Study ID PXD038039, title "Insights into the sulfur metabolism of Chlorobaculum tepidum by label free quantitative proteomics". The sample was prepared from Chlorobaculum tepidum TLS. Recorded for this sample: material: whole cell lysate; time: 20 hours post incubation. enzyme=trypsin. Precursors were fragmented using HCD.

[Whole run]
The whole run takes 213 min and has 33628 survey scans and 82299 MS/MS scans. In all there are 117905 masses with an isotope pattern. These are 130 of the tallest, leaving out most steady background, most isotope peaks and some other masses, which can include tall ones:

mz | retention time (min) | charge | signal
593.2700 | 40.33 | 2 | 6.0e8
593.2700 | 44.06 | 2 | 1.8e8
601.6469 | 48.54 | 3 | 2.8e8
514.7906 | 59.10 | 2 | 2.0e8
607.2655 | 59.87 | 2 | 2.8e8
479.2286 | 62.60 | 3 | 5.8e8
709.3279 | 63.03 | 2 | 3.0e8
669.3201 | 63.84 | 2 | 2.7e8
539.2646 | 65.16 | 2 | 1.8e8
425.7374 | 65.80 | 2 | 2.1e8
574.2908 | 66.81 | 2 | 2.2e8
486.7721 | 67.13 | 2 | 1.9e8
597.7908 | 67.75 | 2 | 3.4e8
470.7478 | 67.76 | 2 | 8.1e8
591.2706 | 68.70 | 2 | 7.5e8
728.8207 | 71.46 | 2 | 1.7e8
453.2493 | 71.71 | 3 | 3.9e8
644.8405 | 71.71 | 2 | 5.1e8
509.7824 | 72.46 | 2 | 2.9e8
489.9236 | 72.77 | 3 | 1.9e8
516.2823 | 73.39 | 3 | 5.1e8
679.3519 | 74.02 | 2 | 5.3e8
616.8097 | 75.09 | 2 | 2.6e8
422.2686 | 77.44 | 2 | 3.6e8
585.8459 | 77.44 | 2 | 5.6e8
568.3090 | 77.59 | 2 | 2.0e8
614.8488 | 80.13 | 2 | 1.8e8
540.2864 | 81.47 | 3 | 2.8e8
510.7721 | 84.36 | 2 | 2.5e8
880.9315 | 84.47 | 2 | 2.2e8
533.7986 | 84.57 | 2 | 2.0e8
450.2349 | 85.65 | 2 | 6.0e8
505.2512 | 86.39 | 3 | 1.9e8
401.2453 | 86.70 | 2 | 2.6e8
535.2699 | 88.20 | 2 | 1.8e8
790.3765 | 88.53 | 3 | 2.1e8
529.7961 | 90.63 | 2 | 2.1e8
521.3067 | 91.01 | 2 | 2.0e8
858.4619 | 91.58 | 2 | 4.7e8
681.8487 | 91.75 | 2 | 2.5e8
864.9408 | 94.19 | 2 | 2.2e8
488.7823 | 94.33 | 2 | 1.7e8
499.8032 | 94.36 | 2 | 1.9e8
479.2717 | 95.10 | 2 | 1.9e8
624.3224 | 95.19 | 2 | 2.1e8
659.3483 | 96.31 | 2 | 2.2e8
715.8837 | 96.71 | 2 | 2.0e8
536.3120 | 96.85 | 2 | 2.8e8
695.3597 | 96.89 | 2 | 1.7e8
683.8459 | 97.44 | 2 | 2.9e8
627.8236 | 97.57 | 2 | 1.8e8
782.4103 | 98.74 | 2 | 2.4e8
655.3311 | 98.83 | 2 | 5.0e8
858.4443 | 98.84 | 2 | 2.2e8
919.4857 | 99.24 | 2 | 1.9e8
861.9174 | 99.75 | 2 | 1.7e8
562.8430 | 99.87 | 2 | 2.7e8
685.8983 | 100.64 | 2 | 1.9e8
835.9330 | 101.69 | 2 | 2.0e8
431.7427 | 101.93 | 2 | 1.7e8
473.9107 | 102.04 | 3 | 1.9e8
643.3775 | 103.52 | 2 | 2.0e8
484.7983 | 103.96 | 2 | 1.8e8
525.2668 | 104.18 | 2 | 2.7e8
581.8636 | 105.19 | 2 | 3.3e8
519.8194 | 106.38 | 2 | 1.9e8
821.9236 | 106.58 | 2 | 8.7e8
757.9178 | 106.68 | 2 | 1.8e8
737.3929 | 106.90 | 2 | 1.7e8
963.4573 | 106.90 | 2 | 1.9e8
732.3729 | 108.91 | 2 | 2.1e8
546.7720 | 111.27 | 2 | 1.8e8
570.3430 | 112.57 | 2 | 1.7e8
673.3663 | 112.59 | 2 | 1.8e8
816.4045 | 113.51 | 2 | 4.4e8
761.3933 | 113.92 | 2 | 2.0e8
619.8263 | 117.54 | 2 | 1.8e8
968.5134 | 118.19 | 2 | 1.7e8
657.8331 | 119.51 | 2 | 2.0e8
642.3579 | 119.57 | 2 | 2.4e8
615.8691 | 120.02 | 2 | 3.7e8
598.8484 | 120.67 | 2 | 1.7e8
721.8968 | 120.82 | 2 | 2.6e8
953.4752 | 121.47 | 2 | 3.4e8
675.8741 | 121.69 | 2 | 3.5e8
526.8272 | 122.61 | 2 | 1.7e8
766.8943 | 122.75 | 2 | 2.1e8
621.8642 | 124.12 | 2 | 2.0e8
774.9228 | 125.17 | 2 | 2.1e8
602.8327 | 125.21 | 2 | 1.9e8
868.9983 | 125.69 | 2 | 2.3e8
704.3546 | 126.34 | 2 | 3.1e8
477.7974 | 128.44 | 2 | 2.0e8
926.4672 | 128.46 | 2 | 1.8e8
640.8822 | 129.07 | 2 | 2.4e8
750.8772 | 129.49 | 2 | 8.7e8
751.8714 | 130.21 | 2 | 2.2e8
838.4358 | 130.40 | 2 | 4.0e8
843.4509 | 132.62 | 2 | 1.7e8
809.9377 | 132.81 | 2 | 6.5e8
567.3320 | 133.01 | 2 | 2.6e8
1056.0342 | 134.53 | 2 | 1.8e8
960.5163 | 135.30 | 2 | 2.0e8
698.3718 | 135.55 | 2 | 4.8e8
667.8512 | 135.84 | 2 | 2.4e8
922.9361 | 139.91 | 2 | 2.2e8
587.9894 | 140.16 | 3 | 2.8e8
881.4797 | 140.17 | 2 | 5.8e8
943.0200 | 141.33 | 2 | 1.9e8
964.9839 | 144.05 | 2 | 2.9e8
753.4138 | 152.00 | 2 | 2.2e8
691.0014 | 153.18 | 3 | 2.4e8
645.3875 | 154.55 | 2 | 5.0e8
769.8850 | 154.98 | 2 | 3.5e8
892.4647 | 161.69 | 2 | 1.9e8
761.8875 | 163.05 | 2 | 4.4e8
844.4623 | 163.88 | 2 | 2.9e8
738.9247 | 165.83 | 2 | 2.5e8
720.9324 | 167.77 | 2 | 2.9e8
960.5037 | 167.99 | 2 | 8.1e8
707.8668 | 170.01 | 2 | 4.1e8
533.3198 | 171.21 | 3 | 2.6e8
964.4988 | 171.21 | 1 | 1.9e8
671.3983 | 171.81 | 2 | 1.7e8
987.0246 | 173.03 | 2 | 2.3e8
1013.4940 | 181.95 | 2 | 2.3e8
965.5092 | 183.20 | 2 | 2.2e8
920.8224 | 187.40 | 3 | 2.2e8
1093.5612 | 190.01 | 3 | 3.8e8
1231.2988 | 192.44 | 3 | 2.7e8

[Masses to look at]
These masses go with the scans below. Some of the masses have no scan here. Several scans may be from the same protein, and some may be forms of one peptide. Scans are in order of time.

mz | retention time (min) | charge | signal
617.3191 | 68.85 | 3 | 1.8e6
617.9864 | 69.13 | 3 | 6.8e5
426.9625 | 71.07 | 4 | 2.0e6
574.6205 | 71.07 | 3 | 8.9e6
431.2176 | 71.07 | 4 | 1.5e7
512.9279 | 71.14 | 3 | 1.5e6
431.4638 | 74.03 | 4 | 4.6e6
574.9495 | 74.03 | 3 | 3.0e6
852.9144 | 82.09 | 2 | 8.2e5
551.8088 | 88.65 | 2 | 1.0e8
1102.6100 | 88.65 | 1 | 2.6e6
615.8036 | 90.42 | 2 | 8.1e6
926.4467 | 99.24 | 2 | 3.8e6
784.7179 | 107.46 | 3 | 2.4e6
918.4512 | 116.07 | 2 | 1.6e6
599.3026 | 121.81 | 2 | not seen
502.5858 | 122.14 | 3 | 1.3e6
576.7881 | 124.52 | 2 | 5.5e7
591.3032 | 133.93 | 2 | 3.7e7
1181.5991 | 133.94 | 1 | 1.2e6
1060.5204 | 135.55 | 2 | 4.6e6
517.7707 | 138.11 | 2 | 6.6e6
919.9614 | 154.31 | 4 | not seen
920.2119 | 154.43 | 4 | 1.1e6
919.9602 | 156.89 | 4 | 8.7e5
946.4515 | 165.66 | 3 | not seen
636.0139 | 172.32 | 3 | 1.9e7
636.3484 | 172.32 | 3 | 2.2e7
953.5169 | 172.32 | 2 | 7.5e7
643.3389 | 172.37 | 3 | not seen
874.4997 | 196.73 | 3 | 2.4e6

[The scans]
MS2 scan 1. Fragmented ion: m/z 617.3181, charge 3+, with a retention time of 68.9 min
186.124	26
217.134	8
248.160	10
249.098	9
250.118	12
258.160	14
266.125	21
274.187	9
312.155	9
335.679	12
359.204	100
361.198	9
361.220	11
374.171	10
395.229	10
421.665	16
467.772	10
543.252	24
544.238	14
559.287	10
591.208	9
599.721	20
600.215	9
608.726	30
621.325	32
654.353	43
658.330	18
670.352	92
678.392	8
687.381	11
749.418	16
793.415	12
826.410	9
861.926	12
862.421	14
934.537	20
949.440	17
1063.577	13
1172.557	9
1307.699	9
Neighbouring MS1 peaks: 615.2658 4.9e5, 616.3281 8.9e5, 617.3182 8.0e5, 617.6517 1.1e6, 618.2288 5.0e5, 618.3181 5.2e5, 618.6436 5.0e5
Candidate: KANGGDPFEGKKPEFTK
Confidence: 0.90
Source protein: Sodium:solute symporter family protein (CT1806, Q8KBI1)
Fragment assignments: 248.160 -> y2, 374.171 -> internal PFE, 395.229 -> y3, 467.772 -> y8++, 543.252 -> b6, 559.287 -> internal PFEGK, 621.325 -> y5, 654.353 -> y11++, 687.381 -> internal PFEGKK, 749.418 -> y6, 934.537 -> y8, 1063.577 -> y9, 1307.699 -> y11

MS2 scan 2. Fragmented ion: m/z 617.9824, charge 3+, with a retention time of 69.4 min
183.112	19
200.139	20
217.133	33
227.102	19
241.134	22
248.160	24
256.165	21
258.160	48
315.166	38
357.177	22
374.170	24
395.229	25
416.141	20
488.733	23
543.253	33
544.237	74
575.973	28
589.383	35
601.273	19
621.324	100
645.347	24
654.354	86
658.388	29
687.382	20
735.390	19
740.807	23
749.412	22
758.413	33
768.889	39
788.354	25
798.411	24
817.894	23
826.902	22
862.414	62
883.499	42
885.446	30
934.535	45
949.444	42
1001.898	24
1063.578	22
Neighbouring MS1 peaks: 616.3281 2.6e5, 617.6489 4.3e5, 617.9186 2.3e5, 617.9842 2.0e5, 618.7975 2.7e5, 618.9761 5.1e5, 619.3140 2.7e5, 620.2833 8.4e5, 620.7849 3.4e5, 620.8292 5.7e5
Candidate: KAN[+0.9840]GGDPFEGKKPEFTK with an M+1 precursor
Confidence: 0.90
Source protein: Sodium:solute symporter family protein (CT1806, Q8KBI1)
Fragment assignments: 183.112 -> b2-NH3, 200.139 -> b2, 227.102 -> internal PE, 248.160 -> y2, 315.166 -> b3, 374.170 -> internal PFE, 395.229 -> y3, 543.253 -> b11-NH3++, 544.237 -> b6, 621.324 -> y5, 645.347 -> y11-H2O++, 654.354 -> y11++, 687.382 -> internal PFEGKK, 749.412 -> y6, 768.889 -> y14++, 788.354 -> b8, 817.894 -> y15-NH3++, 934.535 -> y8, 1063.578 -> y9

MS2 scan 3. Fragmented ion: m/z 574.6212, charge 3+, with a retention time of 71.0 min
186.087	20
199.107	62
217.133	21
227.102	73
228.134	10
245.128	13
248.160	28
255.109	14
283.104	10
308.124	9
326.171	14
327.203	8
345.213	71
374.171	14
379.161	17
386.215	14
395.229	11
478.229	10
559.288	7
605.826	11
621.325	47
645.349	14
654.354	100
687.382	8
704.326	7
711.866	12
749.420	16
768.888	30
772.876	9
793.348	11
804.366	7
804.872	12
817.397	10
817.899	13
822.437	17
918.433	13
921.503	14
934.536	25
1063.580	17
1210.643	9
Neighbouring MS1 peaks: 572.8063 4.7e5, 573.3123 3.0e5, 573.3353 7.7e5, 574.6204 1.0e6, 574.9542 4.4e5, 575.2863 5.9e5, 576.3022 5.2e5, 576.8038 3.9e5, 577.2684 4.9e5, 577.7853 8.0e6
Against scan 1, this peptide measures about 128.09 Da lighter. Recurring here: scan 1's y2, y3, y5, y6, y8, y9 and y11++.
Candidate: ANGGDPFEGKKPEFTK
Confidence: 0.99
Source protein: Sodium:solute symporter family protein (CT1806, Q8KBI1)
Fragment assignments: 186.087 -> b2, 199.107 -> internal PE-CO, 217.133 -> internal PF-CO, 227.102 -> internal PE, 245.128 -> internal PF, 248.160 -> y2, 283.104 -> b4-NH3, 374.171 -> internal PFE, 395.229 -> y3, 559.288 -> internal PFEGK, 605.826 -> y10++, 621.325 -> y5, 645.349 -> y11-H2O++, 654.354 -> y11++, 687.382 -> internal PFEGKK, 711.866 -> y12++, 749.420 -> y6, 768.888 -> y14++, 817.397 -> y15-NH3++, 817.899 -> y15-NH3++ 13C, 934.536 -> y8, 1063.580 -> y9, 1210.643 -> y10

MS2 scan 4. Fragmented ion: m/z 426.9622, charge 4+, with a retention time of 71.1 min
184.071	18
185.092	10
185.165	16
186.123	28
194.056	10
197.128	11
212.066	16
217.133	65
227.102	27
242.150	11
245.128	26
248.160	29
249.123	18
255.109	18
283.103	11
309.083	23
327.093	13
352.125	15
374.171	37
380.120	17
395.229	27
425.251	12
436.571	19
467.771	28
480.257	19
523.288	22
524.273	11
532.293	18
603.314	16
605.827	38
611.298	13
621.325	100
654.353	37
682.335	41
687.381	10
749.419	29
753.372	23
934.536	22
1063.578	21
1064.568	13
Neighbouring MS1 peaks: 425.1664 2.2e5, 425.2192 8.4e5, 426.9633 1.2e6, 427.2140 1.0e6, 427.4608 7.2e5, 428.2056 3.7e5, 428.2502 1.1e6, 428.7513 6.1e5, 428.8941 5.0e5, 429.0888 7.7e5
Relative to scan 3, this peptide measures about 17.02 Da lighter. Recurring here: that scan's y2, y3, y5, y6, y8, y9, y10++ and y11++.
Candidate: AN[-17.0265]GGDPFEGKKPEFTK
Confidence: 0.70
Not ruled out: another sequence or form [0.30]
Source protein: Sodium:solute symporter family protein (CT1806, Q8KBI1), if the peptide is right
Fragment assignments: 186.123 -> internal GK, 212.066 -> internal N[-17.0265]GG, 217.133 -> internal PF-CO, 227.102 -> internal PE, 245.128 -> internal PF, 248.160 -> y2, 249.123 -> internal FT, 255.109 -> a4, 283.103 -> b4, 327.093 -> internal N[-17.0265]GGD, 374.171 -> internal PFE, 380.120 -> b5-H2O, 395.229 -> y3, 436.571 -> y11+++, 467.771 -> y8++, 523.288 -> y9-H2O++, 524.273 -> y4, 532.293 -> y9++, 603.314 -> y5-H2O, 605.827 -> y10++, 621.325 -> y5, 654.353 -> y11++, 687.381 -> internal PFEGKK, 749.419 -> y6, 934.536 -> y8, 1063.578 -> y9

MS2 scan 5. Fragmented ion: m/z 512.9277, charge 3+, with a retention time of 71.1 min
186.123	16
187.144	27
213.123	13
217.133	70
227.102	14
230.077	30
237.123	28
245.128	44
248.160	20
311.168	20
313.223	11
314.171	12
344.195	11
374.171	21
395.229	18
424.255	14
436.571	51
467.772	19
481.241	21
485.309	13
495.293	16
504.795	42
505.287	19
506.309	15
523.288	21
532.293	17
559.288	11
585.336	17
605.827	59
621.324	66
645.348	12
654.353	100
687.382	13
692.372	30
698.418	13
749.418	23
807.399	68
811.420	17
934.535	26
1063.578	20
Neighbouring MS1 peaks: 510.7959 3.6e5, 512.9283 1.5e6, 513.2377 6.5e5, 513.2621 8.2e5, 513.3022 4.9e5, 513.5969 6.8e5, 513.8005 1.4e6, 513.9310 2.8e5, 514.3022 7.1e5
Relative to scan 3, the neutral mass is about 185.08 Da lighter. Recurring here: scan 3's y2, y3, y5, y6, y8, y9, y10++ and y11++.
Candidate: GGDPFEGKKPEFTK
Confidence: 0.99
Source protein: Sodium:solute symporter family protein (CT1806, Q8KBI1)
Fragment assignments: 186.123 -> internal GK, 217.133 -> internal PF-CO, 227.102 -> internal PE, 230.077 -> b3, 245.128 -> internal PF, 248.160 -> y2, 311.168 -> y5++, 374.171 -> internal PFE, 395.229 -> y3, 436.571 -> y11+++, 467.772 -> y8++, 523.288 -> y9-H2O++, 532.293 -> y9++, 559.288 -> internal PFEGK, 605.827 -> y10++, 621.324 -> y5, 645.348 -> y11-H2O++, 654.353 -> y11++, 687.382 -> internal PFEGKK, 749.418 -> y6, 934.535 -> y8, 1063.578 -> y9

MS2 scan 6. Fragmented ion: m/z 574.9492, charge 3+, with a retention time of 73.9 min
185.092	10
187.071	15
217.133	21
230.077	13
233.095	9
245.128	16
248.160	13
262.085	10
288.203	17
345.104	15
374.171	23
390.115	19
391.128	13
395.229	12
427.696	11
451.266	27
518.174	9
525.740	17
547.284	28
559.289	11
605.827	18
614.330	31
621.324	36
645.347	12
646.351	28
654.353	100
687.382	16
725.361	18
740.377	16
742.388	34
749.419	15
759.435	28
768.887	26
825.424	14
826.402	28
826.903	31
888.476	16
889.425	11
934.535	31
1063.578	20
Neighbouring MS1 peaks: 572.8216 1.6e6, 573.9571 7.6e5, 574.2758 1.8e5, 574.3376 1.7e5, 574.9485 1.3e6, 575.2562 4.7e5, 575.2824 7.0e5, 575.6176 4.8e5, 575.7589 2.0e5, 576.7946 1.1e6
Compared with scan 3, the neutral mass is about 0.98 Da heavier. Recurring here: scan 3's y3, y5, y6, y8, y9, y10++, y11++ and y14++. Moved by the same mass: scan 3's b2 to 187.071.
Candidate: AN[+0.9840]GGDPFEGKKPEFTK
Confidence: 0.99
Source protein: Sodium:solute symporter family protein (CT1806, Q8KBI1)
Fragment assignments: 187.071 -> b2, 217.133 -> internal PF-CO, 230.077 -> internal N[+0.9840]GG, 245.128 -> internal PF, 248.160 -> y2, 345.104 -> internal N[+0.9840]GGD, 374.171 -> internal PFE, 395.229 -> y3, 559.289 -> internal PFEGK, 605.827 -> y10++, 621.324 -> y5, 645.347 -> y11-H2O++, 654.353 -> y11++, 687.382 -> internal PFEGKK, 740.377 -> y13++, 749.419 -> y6, 768.887 -> y14++, 826.402 -> y15++, 826.903 -> y15++ 13C, 934.535 -> y8, 1063.578 -> y9

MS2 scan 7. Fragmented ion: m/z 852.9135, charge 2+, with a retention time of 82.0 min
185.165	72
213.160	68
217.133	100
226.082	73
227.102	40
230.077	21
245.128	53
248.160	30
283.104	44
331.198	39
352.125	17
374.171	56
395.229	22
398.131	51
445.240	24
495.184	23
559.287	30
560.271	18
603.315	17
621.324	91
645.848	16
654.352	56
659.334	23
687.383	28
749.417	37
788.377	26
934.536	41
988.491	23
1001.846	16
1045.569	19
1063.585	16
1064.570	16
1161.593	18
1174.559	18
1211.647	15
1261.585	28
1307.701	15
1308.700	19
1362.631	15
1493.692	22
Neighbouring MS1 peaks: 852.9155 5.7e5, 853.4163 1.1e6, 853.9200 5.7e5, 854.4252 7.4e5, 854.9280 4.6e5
Against scan 3, this peptide measures about 17.03 Da lighter. The peaks in common include that scan's y2, y3, y5, y6, y8, y9 and y11++.
Candidate: AN[-17.0265]GGDPFEGKKPEFTK
Confidence: 0.70
Not ruled out: another sequence or form [0.30]
Source protein: Sodium:solute symporter family protein (CT1806, Q8KBI1), if the peptide is right
Fragment assignments: 217.133 -> internal PF-CO, 226.082 -> b3, 227.102 -> internal PE, 230.077 -> internal GGD, 245.128 -> internal PF, 248.160 -> y2, 283.104 -> b4, 374.171 -> internal PFE, 395.229 -> y3, 398.131 -> b5, 495.184 -> b6, 559.287 -> internal PFEGK, 603.315 -> y5-H2O, 621.324 -> y5, 654.352 -> y11++, 687.383 -> internal PFEGKK, 749.417 -> y6, 934.536 -> y8, 1045.569 -> y9-H2O, 1063.585 -> y9, 1307.701 -> y11, 1308.700 -> y11 13C

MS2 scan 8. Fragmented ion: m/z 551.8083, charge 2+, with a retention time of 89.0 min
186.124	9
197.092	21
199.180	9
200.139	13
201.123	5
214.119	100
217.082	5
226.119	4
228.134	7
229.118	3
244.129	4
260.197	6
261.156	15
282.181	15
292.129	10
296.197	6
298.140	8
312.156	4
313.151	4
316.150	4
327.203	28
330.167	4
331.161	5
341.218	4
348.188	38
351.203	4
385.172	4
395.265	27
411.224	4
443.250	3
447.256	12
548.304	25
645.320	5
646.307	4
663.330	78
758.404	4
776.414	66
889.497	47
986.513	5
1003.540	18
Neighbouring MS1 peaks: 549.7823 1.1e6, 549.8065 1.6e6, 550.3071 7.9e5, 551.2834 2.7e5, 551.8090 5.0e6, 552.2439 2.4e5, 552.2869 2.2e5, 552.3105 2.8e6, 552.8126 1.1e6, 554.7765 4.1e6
Candidate: VNLIDTVSNK
Confidence: 0.99
Source protein: Sodium:solute symporter family protein (CT1806, Q8KBI1)
Fragment assignments: 186.124 -> a2, 197.092 -> b2-NH3, 200.139 -> internal NL-CO, 201.123 -> internal TV, 214.119 -> b2, 217.082 -> internal DT, 228.134 -> internal NL, 229.118 -> internal ID, 244.129 -> y2-NH3, 261.156 -> y2, 298.140 -> internal DTV-H2O, 312.156 -> internal IDT-H2O, 316.150 -> internal DTV, 327.203 -> b3, 330.167 -> internal IDT, 331.161 -> y3-NH3, 341.218 -> internal NLI, 348.188 -> y3, 443.250 -> internal LIDT, 447.256 -> y4, 548.304 -> y5, 645.320 -> y6-H2O, 646.307 -> y6-NH3, 663.330 -> y6, 758.404 -> y7-H2O, 776.414 -> y7, 889.497 -> y8, 986.513 -> y9-NH3, 1003.540 -> y9

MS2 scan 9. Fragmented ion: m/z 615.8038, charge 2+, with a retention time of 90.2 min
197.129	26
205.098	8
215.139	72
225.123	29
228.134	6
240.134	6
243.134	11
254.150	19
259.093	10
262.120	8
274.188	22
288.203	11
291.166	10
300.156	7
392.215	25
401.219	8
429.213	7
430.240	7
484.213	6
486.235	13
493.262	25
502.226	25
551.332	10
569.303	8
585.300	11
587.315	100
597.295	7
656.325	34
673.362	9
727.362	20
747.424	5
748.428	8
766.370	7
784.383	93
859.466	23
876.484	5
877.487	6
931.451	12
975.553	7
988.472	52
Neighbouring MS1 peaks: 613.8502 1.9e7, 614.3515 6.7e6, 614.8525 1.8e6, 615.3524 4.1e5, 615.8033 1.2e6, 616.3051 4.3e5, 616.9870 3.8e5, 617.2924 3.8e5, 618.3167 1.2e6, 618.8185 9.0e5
Candidate: ELGFGAYTTGSK
Confidence: 0.99
Source protein: Sodium:solute symporter family protein (CT1806, Q8KBI1)
Fragment assignments: 205.098 -> internal GF, 215.139 -> a2, 225.123 -> b2-H2O, 243.134 -> b2, 262.120 -> internal GFG, 291.166 -> y3, 300.156 -> b3, 392.215 -> y4, 429.213 -> b4-H2O, 486.235 -> b5-H2O, 493.262 -> y5, 656.325 -> y6, 727.362 -> y7, 766.370 -> y8-H2O, 784.383 -> y8, 931.451 -> y9, 988.472 -> y10

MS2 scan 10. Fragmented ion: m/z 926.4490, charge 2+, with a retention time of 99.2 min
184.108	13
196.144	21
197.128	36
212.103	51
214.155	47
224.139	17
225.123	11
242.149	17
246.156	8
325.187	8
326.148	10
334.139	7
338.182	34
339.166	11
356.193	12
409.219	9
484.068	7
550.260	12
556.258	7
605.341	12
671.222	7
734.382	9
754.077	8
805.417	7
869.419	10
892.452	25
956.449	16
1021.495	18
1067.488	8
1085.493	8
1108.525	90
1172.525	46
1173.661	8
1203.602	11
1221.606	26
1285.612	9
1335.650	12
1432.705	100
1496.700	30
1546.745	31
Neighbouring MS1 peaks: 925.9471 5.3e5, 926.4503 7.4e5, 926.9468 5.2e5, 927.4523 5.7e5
Candidate: QINPNISESAELM[+15.9949]YAR
Confidence: 0.99
Source protein: Sodium:solute symporter family protein (CT1806, Q8KBI1)
Fragment assignments: 214.155 -> a2, 224.139 -> b2-H2O, 225.123 -> b2-NH3, 242.149 -> b2, 246.156 -> y2, 325.187 -> internal INP, 326.148 -> internal NPN, 338.182 -> b3-H2O, 339.166 -> b3-NH3, 356.193 -> b3, 409.219 -> y3, 550.260 -> b5-NH3, 556.258 -> y4, 605.341 -> y5-CH4SO, 734.382 -> y6-CH4SO, 805.417 -> y7-CH4SO, 869.419 -> y7, 892.452 -> y8-CH4SO, 956.449 -> y8, 1021.495 -> y9-CH4SO, 1067.488 -> y9-H2O, 1085.493 -> y9, 1108.525 -> y10-CH4SO, 1172.525 -> y10, 1221.606 -> y11-CH4SO, 1285.612 -> y11, 1335.650 -> y12-CH4SO, 1432.705 -> y13-CH4SO, 1496.700 -> y13, 1546.745 -> y14-CH4SO

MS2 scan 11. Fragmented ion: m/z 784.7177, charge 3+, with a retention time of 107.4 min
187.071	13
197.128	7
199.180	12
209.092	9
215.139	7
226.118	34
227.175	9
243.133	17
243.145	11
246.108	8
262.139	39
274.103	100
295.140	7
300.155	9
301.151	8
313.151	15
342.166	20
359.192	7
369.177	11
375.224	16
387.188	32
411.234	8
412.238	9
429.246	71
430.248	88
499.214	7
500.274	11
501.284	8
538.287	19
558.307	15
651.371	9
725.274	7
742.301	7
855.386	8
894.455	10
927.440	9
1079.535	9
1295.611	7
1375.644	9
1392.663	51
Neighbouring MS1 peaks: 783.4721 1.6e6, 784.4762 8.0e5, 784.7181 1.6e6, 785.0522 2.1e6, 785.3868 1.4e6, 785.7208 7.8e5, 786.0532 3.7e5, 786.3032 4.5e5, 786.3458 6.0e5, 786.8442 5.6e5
Candidate: SGELLMSNKPTDNANELYIDK
Confidence: 0.99
Source protein: Sodium:solute symporter family protein (CT1806, Q8KBI1)
Fragment assignments: 187.071 -> internal GE, 199.180 -> internal LL-CO, 215.139 -> internal EL-CO, 227.175 -> internal LL, 243.133 -> internal EL, 243.145 -> internal NK, 246.108 -> a3, 262.139 -> y2, 274.103 -> b3, 300.155 -> internal GEL, 359.192 -> a4, 369.177 -> b4-H2O, 375.224 -> y3, 387.188 -> b4, 499.214 -> internal PTDNA, 500.274 -> b5, 538.287 -> y4, 651.371 -> y5, 894.455 -> y7, 1079.535 -> y9, 1295.611 -> y11, 1375.644 -> y12-NH3, 1392.663 -> y12

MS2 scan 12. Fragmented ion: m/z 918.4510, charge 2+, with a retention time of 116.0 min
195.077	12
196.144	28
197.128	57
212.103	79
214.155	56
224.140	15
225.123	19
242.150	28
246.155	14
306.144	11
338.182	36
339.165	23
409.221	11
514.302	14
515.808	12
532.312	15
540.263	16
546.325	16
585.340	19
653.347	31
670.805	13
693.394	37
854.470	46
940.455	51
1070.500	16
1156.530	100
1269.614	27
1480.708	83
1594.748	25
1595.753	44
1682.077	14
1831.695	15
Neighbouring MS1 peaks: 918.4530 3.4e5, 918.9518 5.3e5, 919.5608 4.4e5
Against scan 10, the neutral mass is about 16.00 Da lighter. The peaks in common include that scan's b2, y2 and y3. Moved by the same mass: scan 10's y4 to 540.263, y8 to 940.455, y10 to 1156.530, y11 to 1269.614, y13 to 1480.708.
Candidate: QINPNISESAELMYAR
Confidence: 0.99
Source protein: Sodium:solute symporter family protein (CT1806, Q8KBI1)
Fragment assignments: 212.103 -> internal NP, 214.155 -> a2, 224.140 -> b2-H2O, 225.123 -> b2-NH3, 242.150 -> b2, 246.155 -> y2, 338.182 -> b3-H2O, 339.165 -> b3-NH3, 409.221 -> y3, 540.263 -> y4, 653.347 -> y5, 940.455 -> y8, 1156.530 -> y10, 1269.614 -> y11, 1480.708 -> y13, 1594.748 -> y14, 1595.753 -> y14 13C

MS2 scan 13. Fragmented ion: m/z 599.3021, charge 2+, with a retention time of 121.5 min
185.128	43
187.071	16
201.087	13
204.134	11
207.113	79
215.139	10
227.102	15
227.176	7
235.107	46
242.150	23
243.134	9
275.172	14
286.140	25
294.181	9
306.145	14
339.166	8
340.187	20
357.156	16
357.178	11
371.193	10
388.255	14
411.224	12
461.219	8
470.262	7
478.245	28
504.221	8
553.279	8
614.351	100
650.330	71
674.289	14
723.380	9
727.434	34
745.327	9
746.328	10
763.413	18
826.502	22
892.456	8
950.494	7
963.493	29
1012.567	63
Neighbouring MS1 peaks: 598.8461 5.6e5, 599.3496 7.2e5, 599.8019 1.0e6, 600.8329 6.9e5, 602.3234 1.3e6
Candidate: AYAELPGW[+15.9949]FK
Confidence: 0.70
Not ruled out: another sequence or form [0.30]
Source protein: Sodium:solute symporter family protein (CT1806, Q8KBI1), if the peptide is right
Fragment assignments: 207.113 -> a2, 235.107 -> b2, 294.181 -> y2, 306.145 -> b3, 340.187 -> internal ELP, 357.156 -> internal PGW[+15.9949], 411.224 -> internal AELP, 478.245 -> y3-H2O, 504.221 -> internal PGW[+15.9949]F, 553.279 -> y4, 650.330 -> y5, 763.413 -> y6, 892.456 -> y7, 963.493 -> y8

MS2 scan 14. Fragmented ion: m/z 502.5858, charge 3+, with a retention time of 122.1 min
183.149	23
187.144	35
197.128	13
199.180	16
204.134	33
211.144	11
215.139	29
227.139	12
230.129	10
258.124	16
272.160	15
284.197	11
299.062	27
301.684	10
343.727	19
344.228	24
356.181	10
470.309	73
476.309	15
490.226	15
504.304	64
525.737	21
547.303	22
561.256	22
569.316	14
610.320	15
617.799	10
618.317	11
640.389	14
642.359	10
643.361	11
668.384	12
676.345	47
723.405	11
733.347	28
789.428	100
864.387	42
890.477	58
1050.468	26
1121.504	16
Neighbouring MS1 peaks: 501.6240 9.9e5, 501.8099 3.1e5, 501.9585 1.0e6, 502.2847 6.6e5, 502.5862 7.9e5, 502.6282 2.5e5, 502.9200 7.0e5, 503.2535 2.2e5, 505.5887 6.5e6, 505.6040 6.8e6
Candidate: TGLLAWMDKNGDGK
Confidence: 0.99
Source protein: Sodium:solute symporter family protein (CT1806, Q8KBI1)
Fragment assignments: 204.134 -> y2, 272.160 -> b3, 284.197 -> internal GLL, 490.226 -> y5, 525.737 -> y9++, 561.256 -> y10++, 617.799 -> y11++, 618.317 -> y6, 642.359 -> b6, 733.347 -> y7, 864.387 -> y8, 1050.468 -> y9, 1121.504 -> y10
Apparently also in the isolation window: RQGIGGVLLYNVSK (3+, m/z 501.96): 569.316 -> b6, 610.320 -> y5, 668.384 -> b7, 723.405 -> y6

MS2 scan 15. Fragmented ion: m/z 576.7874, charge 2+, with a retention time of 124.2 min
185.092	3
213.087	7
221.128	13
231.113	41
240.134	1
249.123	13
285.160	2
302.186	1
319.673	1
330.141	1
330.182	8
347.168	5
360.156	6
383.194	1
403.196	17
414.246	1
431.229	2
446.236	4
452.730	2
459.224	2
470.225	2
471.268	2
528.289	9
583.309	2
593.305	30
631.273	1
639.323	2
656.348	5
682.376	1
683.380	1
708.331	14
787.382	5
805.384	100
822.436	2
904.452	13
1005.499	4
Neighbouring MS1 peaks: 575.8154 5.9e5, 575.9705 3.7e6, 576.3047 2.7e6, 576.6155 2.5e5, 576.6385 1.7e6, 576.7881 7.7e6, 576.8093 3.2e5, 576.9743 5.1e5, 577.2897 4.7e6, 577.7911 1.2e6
Candidate: FTVPDFVGDR
Confidence: 0.99
Source protein: Sodium:solute symporter family protein (CT1806, Q8KBI1)
Fragment assignments: 185.092 -> internal PD-CO, 213.087 -> internal PD, 221.128 -> a2, 231.113 -> b2-H2O, 249.123 -> b2, 330.141 -> y3-NH3, 330.182 -> b3-H2O, 347.168 -> y3, 360.156 -> internal PDF, 403.196 -> y7++, 446.236 -> y4, 452.730 -> y8++, 459.224 -> internal VPDF, 593.305 -> y5, 631.273 -> internal PDFVGD, 708.331 -> y6, 805.384 -> y7, 904.452 -> y8, 1005.499 -> y9

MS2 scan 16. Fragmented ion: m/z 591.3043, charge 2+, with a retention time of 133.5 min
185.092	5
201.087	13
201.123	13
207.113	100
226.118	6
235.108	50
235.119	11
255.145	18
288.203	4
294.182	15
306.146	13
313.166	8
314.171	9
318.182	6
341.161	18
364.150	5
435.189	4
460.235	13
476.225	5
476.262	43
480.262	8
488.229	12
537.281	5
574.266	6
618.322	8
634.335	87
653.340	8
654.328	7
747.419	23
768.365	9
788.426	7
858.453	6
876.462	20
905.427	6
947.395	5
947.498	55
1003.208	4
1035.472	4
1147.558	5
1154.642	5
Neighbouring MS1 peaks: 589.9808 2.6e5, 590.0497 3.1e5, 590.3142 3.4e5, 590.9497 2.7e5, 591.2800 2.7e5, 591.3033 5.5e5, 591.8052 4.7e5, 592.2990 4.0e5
Candidate: AYAELPGWFK
Confidence: 0.99
Source protein: Sodium:solute symporter family protein (CT1806, Q8KBI1)
Fragment assignments: 201.087 -> internal AE, 207.113 -> a2, 235.108 -> b2, 294.182 -> y2, 306.146 -> b3, 314.171 -> internal AEL, 341.161 -> internal PGW, 364.150 -> internal YAE, 435.189 -> b4, 480.262 -> y3, 488.229 -> internal PGWF, 537.281 -> y4, 634.335 -> y5, 747.419 -> y6, 858.453 -> y7-H2O, 876.462 -> y7, 947.498 -> y8

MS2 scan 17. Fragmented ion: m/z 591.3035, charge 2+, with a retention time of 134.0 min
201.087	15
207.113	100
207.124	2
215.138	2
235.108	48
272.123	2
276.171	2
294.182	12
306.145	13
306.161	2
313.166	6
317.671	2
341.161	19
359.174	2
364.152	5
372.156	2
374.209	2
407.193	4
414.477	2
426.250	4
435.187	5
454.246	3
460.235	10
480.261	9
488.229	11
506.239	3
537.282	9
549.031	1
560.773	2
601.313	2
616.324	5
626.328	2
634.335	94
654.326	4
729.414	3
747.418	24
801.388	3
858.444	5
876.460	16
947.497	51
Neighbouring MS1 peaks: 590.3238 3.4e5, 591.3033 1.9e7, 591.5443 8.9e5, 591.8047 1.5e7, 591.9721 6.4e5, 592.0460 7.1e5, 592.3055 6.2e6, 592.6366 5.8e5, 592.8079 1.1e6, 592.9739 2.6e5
The same precursor as scan 16. Shared peaks include scan 16's b4, y2, y3, y4, y5, y6, y7 and y8.
Candidate: AYAELPGWFK
Confidence: 0.99
Source protein: Sodium:solute symporter family protein (CT1806, Q8KBI1)
Fragment assignments: 201.087 -> internal AE, 207.113 -> a2, 235.108 -> b2, 276.171 -> y2-H2O, 294.182 -> y2, 306.145 -> b3, 317.671 -> y5++, 341.161 -> internal PGW, 364.152 -> internal YAE, 374.209 -> y6++, 407.193 -> a4, 435.187 -> b4, 454.246 -> internal LPGW, 480.261 -> y3, 488.229 -> internal PGWF, 537.282 -> y4, 634.335 -> y5, 747.418 -> y6, 858.444 -> y7-H2O, 876.460 -> y7, 947.497 -> y8

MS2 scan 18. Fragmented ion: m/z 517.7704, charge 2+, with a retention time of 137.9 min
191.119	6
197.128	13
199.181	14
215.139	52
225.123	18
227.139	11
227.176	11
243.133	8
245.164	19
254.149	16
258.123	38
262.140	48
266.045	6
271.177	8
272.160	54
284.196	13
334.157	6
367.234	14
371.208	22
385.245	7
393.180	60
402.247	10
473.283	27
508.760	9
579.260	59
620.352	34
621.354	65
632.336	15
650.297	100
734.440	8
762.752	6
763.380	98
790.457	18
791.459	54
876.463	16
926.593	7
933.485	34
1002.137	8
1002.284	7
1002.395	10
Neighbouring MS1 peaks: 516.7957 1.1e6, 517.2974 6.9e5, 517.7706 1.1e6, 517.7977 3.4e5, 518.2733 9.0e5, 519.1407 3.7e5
Against scan 14, the neutral mass is about 471.21 Da lighter. The peaks in common include scan 14's b3. Moved by the same mass: that scan's y7 to 262.140 (y2 here), y8 to 393.180 (y3 here), y9 to 579.260 (y4 here), y10 to 650.297 (y5 here).
Candidate: TGLLAWMDK
Confidence: 0.99
Source protein: Sodium:solute symporter family protein (CT1806, Q8KBI1)
Fragment assignments: 199.181 -> internal LL-CO, 227.176 -> internal LL, 254.149 -> b3-H2O, 258.123 -> internal AW, 262.140 -> y2, 272.160 -> b3, 284.196 -> internal GLL, 367.234 -> b4-H2O, 371.208 -> internal LAW, 385.245 -> b4, 393.180 -> y3, 508.760 -> prec-H2O++, 579.260 -> y4, 650.297 -> y5, 763.380 -> y6, 876.463 -> y7, 933.485 -> y8

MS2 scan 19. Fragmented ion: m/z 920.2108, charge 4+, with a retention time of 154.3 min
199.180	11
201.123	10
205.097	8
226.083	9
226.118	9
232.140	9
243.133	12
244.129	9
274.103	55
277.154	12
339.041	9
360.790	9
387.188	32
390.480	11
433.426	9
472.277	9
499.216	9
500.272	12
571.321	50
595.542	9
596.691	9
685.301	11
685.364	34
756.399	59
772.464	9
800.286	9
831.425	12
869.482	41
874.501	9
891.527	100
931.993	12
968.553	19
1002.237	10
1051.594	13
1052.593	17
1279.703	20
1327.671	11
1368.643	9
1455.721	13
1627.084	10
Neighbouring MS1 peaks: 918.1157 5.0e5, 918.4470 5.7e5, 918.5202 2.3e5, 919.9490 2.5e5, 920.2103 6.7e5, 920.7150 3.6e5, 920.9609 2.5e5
Candidate: SGELLMSNKPTDNANELYIDKDIM[+15.9949]VLANPEIGR with an M+1 precursor
Confidence: 0.75
Not ruled out: SGELLM[+15.9949]SNKPTDNANELYIDKDIMVLANPEIGR with an M+1 precursor [0.05]; another sequence or form [0.20]
The doubt is over which residue is modified.
Source protein: Sodium:solute symporter family protein (CT1806, Q8KBI1), if the peptide is right
Fragment assignments (best match): 232.140 -> y2, 243.133 -> internal EL, 244.129 -> internal DK, 274.103 -> b3, 277.154 -> y5-H2O++, 387.188 -> b4, 472.277 -> a5, 499.216 -> internal PTDNA, 500.272 -> b5, 571.321 -> y5, 685.364 -> y6, 756.399 -> y7, 869.482 -> y8, 931.993 -> y16++, 968.553 -> y9, 1051.594 -> y10-CH4SO, 1052.593 -> y10-CH4SO 13C, 1279.703 -> y12-CH4SO

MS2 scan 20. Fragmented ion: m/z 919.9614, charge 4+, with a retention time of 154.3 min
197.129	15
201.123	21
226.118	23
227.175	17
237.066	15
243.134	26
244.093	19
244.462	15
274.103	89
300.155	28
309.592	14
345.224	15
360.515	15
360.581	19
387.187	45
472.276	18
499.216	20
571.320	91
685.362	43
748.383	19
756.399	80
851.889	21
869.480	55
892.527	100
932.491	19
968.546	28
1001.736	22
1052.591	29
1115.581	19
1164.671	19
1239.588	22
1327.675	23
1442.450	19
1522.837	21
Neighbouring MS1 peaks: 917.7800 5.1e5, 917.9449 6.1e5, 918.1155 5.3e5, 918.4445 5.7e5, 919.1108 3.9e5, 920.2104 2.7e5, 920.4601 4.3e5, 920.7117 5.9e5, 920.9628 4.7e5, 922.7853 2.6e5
Candidate: SGELLMSNKPTDNANELYIDKDIM[+15.9949]VLANPEIGR
Confidence: 0.80
Not ruled out: SGELLM[+15.9949]SNKPTDNANELYIDKDIMVLANPEIGR [0.05]
The doubt is over which residue is modified.
Source protein: Sodium:solute symporter family protein (CT1806, Q8KBI1)
Fragment assignments (best match): 227.175 -> internal LL, 243.134 -> internal EL, 244.093 -> internal NE, 274.103 -> b3, 300.155 -> internal GEL, 345.224 -> y3, 387.187 -> b4, 499.216 -> internal PTDNA, 571.320 -> y5, 685.362 -> y6, 756.399 -> y7, 869.480 -> y8, 968.546 -> y9, 1115.581 -> y10, 1164.671 -> y11-CH4SO

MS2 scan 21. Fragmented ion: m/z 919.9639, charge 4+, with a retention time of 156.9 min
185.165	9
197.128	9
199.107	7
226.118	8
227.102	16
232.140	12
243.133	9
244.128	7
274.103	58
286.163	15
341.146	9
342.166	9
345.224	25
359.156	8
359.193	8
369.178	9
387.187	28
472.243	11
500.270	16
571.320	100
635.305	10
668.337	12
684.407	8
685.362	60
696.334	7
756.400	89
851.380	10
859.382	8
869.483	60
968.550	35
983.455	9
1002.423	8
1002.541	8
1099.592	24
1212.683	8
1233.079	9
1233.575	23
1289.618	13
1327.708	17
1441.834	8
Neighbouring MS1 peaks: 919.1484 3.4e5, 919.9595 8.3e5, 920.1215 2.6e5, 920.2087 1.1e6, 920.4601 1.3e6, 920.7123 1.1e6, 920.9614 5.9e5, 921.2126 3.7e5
Against scan 11, this peptide measures about 1324.70 Da heavier. Recurring here: scan 11's b3, b4 and b5.
Candidate: SGELLM[+15.9949]SNKPTDNANELYIDKDIMVLANPEIGR
Confidence: 0.90
Source protein: Sodium:solute symporter family protein (CT1806, Q8KBI1)
Fragment assignments: 199.107 -> internal PT, 227.102 -> internal PE, 232.140 -> y2, 243.133 -> internal EL, 244.128 -> internal DK, 274.103 -> b3, 286.163 -> y5++, 341.146 -> internal NPE, 345.224 -> y3, 359.156 -> internal DKD, 359.193 -> a4, 369.178 -> b4-H2O, 387.187 -> b4, 472.243 -> internal IDKD, 500.270 -> b5, 571.320 -> y5, 668.337 -> y6-NH3, 685.362 -> y6, 756.400 -> y7, 859.382 -> b16++, 869.483 -> y8, 968.550 -> y9, 1099.592 -> y10, 1212.683 -> y11, 1233.079 -> b22++, 1233.575 -> b22++ 13C, 1327.708 -> y12

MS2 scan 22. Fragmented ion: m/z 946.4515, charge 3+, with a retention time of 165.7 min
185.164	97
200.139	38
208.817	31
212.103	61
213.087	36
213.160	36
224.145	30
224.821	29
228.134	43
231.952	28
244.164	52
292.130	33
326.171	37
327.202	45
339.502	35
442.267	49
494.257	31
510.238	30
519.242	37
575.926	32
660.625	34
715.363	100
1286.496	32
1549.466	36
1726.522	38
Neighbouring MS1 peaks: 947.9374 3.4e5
Candidate: no peptide assigned

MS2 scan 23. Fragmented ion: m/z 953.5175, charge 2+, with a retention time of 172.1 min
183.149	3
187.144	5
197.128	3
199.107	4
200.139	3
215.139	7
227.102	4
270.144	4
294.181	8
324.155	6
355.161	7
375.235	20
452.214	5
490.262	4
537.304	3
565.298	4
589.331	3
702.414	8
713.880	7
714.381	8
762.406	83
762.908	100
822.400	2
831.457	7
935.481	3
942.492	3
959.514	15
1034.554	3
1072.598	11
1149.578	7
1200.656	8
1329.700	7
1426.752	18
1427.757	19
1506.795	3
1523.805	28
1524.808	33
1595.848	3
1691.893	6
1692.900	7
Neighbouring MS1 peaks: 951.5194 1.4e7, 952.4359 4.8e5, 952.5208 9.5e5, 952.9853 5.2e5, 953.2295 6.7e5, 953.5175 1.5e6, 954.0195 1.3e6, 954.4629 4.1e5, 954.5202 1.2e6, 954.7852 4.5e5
Candidate: ITPAPPEQIQELVDSLR
Confidence: 0.99
Source protein: Sodium:solute symporter family protein (CT1806, Q8KBI1)
Fragment assignments: 187.144 -> a2, 197.128 -> b2-H2O, 199.107 -> internal TP, 215.139 -> b2, 227.102 -> internal PE, 270.144 -> internal TPA, 294.181 -> b3-H2O, 324.155 -> internal PPE, 355.161 -> internal PEQ, 375.235 -> y3, 452.214 -> internal PPEQ, 490.262 -> y4, 565.298 -> internal PPEQI, 589.331 -> y5, 702.414 -> y6, 713.880 -> y12++, 714.381 -> y12++ 13C, 762.406 -> y13++, 762.908 -> y13++ 13C, 831.457 -> y7, 942.492 -> y8-NH3, 959.514 -> y8, 1072.598 -> y9, 1200.656 -> y10, 1329.700 -> y11, 1426.752 -> y12, 1427.757 -> y12 13C, 1523.805 -> y13, 1524.808 -> y13 13C, 1691.893 -> y15, 1692.900 -> y15 13C

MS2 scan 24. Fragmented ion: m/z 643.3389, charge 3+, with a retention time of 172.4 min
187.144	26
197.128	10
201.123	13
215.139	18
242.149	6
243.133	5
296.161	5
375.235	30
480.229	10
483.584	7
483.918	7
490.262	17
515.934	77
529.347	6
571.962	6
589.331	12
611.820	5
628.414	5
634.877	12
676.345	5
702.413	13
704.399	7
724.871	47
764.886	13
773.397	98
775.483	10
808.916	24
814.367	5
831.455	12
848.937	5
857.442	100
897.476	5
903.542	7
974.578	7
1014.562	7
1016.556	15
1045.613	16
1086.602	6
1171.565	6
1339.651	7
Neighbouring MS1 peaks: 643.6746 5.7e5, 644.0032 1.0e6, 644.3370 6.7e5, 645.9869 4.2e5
Against scan 23, the neutral mass is about 21.97 Da heavier. Shared peaks include that scan's b2, y3, y4, y5, y6 and y7. Moved by the same mass, divided by the ion's charge: scan 23's y12++ to 724.871, y13++ to 773.397.
Candidate: ITPAPPEQIQELVDSLR, carrying a sodium ion in place of a proton (+21.982 Da) at an undetermined site
Confidence: 0.90
Source protein: Sodium:solute symporter family protein (CT1806, Q8KBI1)
Fragment assignments: 187.144 -> a2, 197.128 -> b2-H2O, 201.123 -> internal SL, 215.139 -> b2, 242.149 -> internal QI, 243.133 -> internal EL, 375.235 -> y3, 490.262 -> y4, 571.962 -> y15+++, 589.331 -> y5, 676.345 -> y11++, 702.413 -> y6, 724.871 -> y12++, 764.886 -> y13-NH3++, 773.397 -> y13++, 808.916 -> y14++, 831.455 -> y7, 857.442 -> y15++

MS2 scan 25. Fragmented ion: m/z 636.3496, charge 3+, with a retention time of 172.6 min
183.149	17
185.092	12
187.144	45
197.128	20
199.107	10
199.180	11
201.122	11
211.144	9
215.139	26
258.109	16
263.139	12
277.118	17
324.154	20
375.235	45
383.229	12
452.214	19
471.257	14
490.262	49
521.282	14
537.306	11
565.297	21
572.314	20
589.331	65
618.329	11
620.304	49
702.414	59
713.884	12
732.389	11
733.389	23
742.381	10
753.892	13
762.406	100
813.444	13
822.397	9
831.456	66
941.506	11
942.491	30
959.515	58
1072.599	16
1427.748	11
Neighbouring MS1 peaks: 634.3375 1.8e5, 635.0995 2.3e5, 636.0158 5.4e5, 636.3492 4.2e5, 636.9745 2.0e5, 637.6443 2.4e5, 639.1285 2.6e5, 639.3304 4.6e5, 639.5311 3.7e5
Candidate: ITPAPPEQIQELVDSLR with an M+1 precursor
Confidence: 0.99
Source protein: Sodium:solute symporter family protein (CT1806, Q8KBI1)
Fragment assignments: 187.144 -> a2, 197.128 -> b2-H2O, 199.107 -> internal TP, 201.122 -> internal SL, 215.139 -> b2, 258.109 -> internal EQ, 324.154 -> internal PPE, 375.235 -> y3, 383.229 -> b4, 452.214 -> internal PPEQ, 471.257 -> y8-H2O++, 490.262 -> y4, 565.297 -> internal PPEQI, 589.331 -> y5, 620.304 -> internal PAPPEQ, 702.414 -> y6, 713.884 -> y12++, 753.892 -> y13-NH3++, 762.406 -> y13++, 813.444 -> y7-H2O, 831.456 -> y7, 941.506 -> y8-H2O, 942.491 -> y8-NH3, 959.515 -> y8, 1072.599 -> y9

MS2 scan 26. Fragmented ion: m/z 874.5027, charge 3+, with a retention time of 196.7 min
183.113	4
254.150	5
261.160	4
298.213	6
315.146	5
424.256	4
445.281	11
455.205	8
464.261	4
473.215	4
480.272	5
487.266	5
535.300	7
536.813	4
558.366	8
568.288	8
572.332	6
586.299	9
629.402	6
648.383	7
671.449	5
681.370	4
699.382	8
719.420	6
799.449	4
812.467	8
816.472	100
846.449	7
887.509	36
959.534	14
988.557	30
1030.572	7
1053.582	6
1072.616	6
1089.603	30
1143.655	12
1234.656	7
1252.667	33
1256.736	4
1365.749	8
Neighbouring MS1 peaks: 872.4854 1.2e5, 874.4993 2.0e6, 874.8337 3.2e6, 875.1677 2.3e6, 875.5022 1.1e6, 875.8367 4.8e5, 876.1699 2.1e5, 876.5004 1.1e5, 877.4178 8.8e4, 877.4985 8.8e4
Candidate: ISAGWALIFIALLYTTAPAIAAFAR
Confidence: 0.99
Source protein: Sodium:solute symporter family protein (CT1806, Q8KBI1)
Fragment assignments: 183.113 -> b2-H2O, 254.150 -> b3-H2O, 261.160 -> internal IF, 298.213 -> internal ALI, 315.146 -> internal AGW, 424.256 -> internal PAIAA, 445.281 -> internal ALIF, 464.261 -> y4, 535.300 -> y5, 568.288 -> b6-H2O, 586.299 -> b6, 648.383 -> y6, 681.370 -> b7-H2O, 699.382 -> b7, 719.420 -> y7, 799.449 -> y8-NH3, 812.467 -> b8, 816.472 -> y8, 887.509 -> y9, 959.534 -> b9, 988.557 -> y10, 1072.616 -> b10, 1089.603 -> y11, 1143.655 -> b11, 1234.656 -> y12-H2O, 1252.667 -> y12, 1256.736 -> b12, 1365.749 -> y13

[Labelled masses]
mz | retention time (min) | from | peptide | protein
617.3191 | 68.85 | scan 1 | KANGGDPFEGKKPEFTK | Sodium:solute symporter family protein (Q8KBI1)
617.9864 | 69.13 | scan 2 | KAN[+0.9840]GGDPFEGKKPEFTK with an M+1 precursor | Sodium:solute symporter family protein (Q8KBI1)
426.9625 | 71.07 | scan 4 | AN[-17.0265]GGDPFEGKKPEFTK (uncertain) | Sodium:solute symporter family protein (Q8KBI1), if the peptide is right
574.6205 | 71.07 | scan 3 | ANGGDPFEGKKPEFTK | Sodium:solute symporter family protein (Q8KBI1)
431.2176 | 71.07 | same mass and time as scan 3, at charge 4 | ANGGDPFEGKKPEFTK | Sodium:solute symporter family protein (Q8KBI1)
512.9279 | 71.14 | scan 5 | GGDPFEGKKPEFTK | Sodium:solute symporter family protein (Q8KBI1)
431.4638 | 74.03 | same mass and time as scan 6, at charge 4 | AN[+0.9840]GGDPFEGKKPEFTK | Sodium:solute symporter family protein (Q8KBI1)
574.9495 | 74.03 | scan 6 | AN[+0.9840]GGDPFEGKKPEFTK | Sodium:solute symporter family protein (Q8KBI1)
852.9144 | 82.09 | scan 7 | AN[-17.0265]GGDPFEGKKPEFTK (uncertain) | Sodium:solute symporter family protein (Q8KBI1), if the peptide is right
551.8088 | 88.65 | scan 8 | VNLIDTVSNK | Sodium:solute symporter family protein (Q8KBI1)
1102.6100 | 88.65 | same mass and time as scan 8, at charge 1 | VNLIDTVSNK | Sodium:solute symporter family protein (Q8KBI1)
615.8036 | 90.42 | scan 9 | ELGFGAYTTGSK | Sodium:solute symporter family protein (Q8KBI1)
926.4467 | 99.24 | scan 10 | QINPNISESAELM[+15.9949]YAR | Sodium:solute symporter family protein (Q8KBI1)
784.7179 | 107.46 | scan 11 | SGELLMSNKPTDNANELYIDK | Sodium:solute symporter family protein (Q8KBI1)
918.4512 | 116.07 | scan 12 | QINPNISESAELMYAR | Sodium:solute symporter family protein (Q8KBI1)
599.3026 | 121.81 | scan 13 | AYAELPGW[+15.9949]FK (uncertain) | Sodium:solute symporter family protein (Q8KBI1), if the peptide is right
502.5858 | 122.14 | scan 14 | TGLLAWMDKNGDGK | Sodium:solute symporter family protein (Q8KBI1)
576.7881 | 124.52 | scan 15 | FTVPDFVGDR | Sodium:solute symporter family protein (Q8KBI1)
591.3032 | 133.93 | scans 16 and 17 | AYAELPGWFK | Sodium:solute symporter family protein (Q8KBI1)
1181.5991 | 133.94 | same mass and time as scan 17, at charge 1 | AYAELPGWFK | Sodium:solute symporter family protein (Q8KBI1)
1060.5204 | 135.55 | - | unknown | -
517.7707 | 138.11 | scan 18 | TGLLAWMDK | Sodium:solute symporter family protein (Q8KBI1)
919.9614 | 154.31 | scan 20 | SGELLMSNKPTDNANELYIDKDIM[+15.9949]VLANPEIGR (site uncertain) | Sodium:solute symporter family protein (Q8KBI1)
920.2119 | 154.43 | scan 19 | SGELLMSNKPTDNANELYIDKDIM[+15.9949]VLANPEIGR with an M+1 precursor (uncertain) | Sodium:solute symporter family protein (Q8KBI1), if the peptide is right
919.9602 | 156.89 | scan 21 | SGELLM[+15.9949]SNKPTDNANELYIDKDIMVLANPEIGR | Sodium:solute symporter family protein (Q8KBI1)
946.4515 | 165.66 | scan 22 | unknown | -
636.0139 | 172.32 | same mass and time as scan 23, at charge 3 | ITPAPPEQIQELVDSLR | Sodium:solute symporter family protein (Q8KBI1)
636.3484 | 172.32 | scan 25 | ITPAPPEQIQELVDSLR with an M+1 precursor | Sodium:solute symporter family protein (Q8KBI1)
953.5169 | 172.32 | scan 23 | ITPAPPEQIQELVDSLR | Sodium:solute symporter family protein (Q8KBI1)
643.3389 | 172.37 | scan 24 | ITPAPPEQIQELVDSLR, carrying a sodium ion in place of a proton (+21.982 Da) at an undetermined site | Sodium:solute symporter family protein (Q8KBI1)
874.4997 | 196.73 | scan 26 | ISAGWALIFIALLYTTAPAIAAFAR | Sodium:solute symporter family protein (Q8KBI1)

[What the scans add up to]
- Scans 1, 2, 3, 5, 6, 8, 9, 10, 11, 12, 14, 15, 16, 17, 18, 20, 21, 23, 24, 25 and 26: 14 peptides of Sodium:solute symporter family protein (CT1806, Q8KBI1). These scans cover residues 101-110, 230-241, 278-322, 327-340, 347-363, 368-400, 440-455 and 567-583 of its 594 residues. Scans 4, 7, 13 and 19 may belong here too.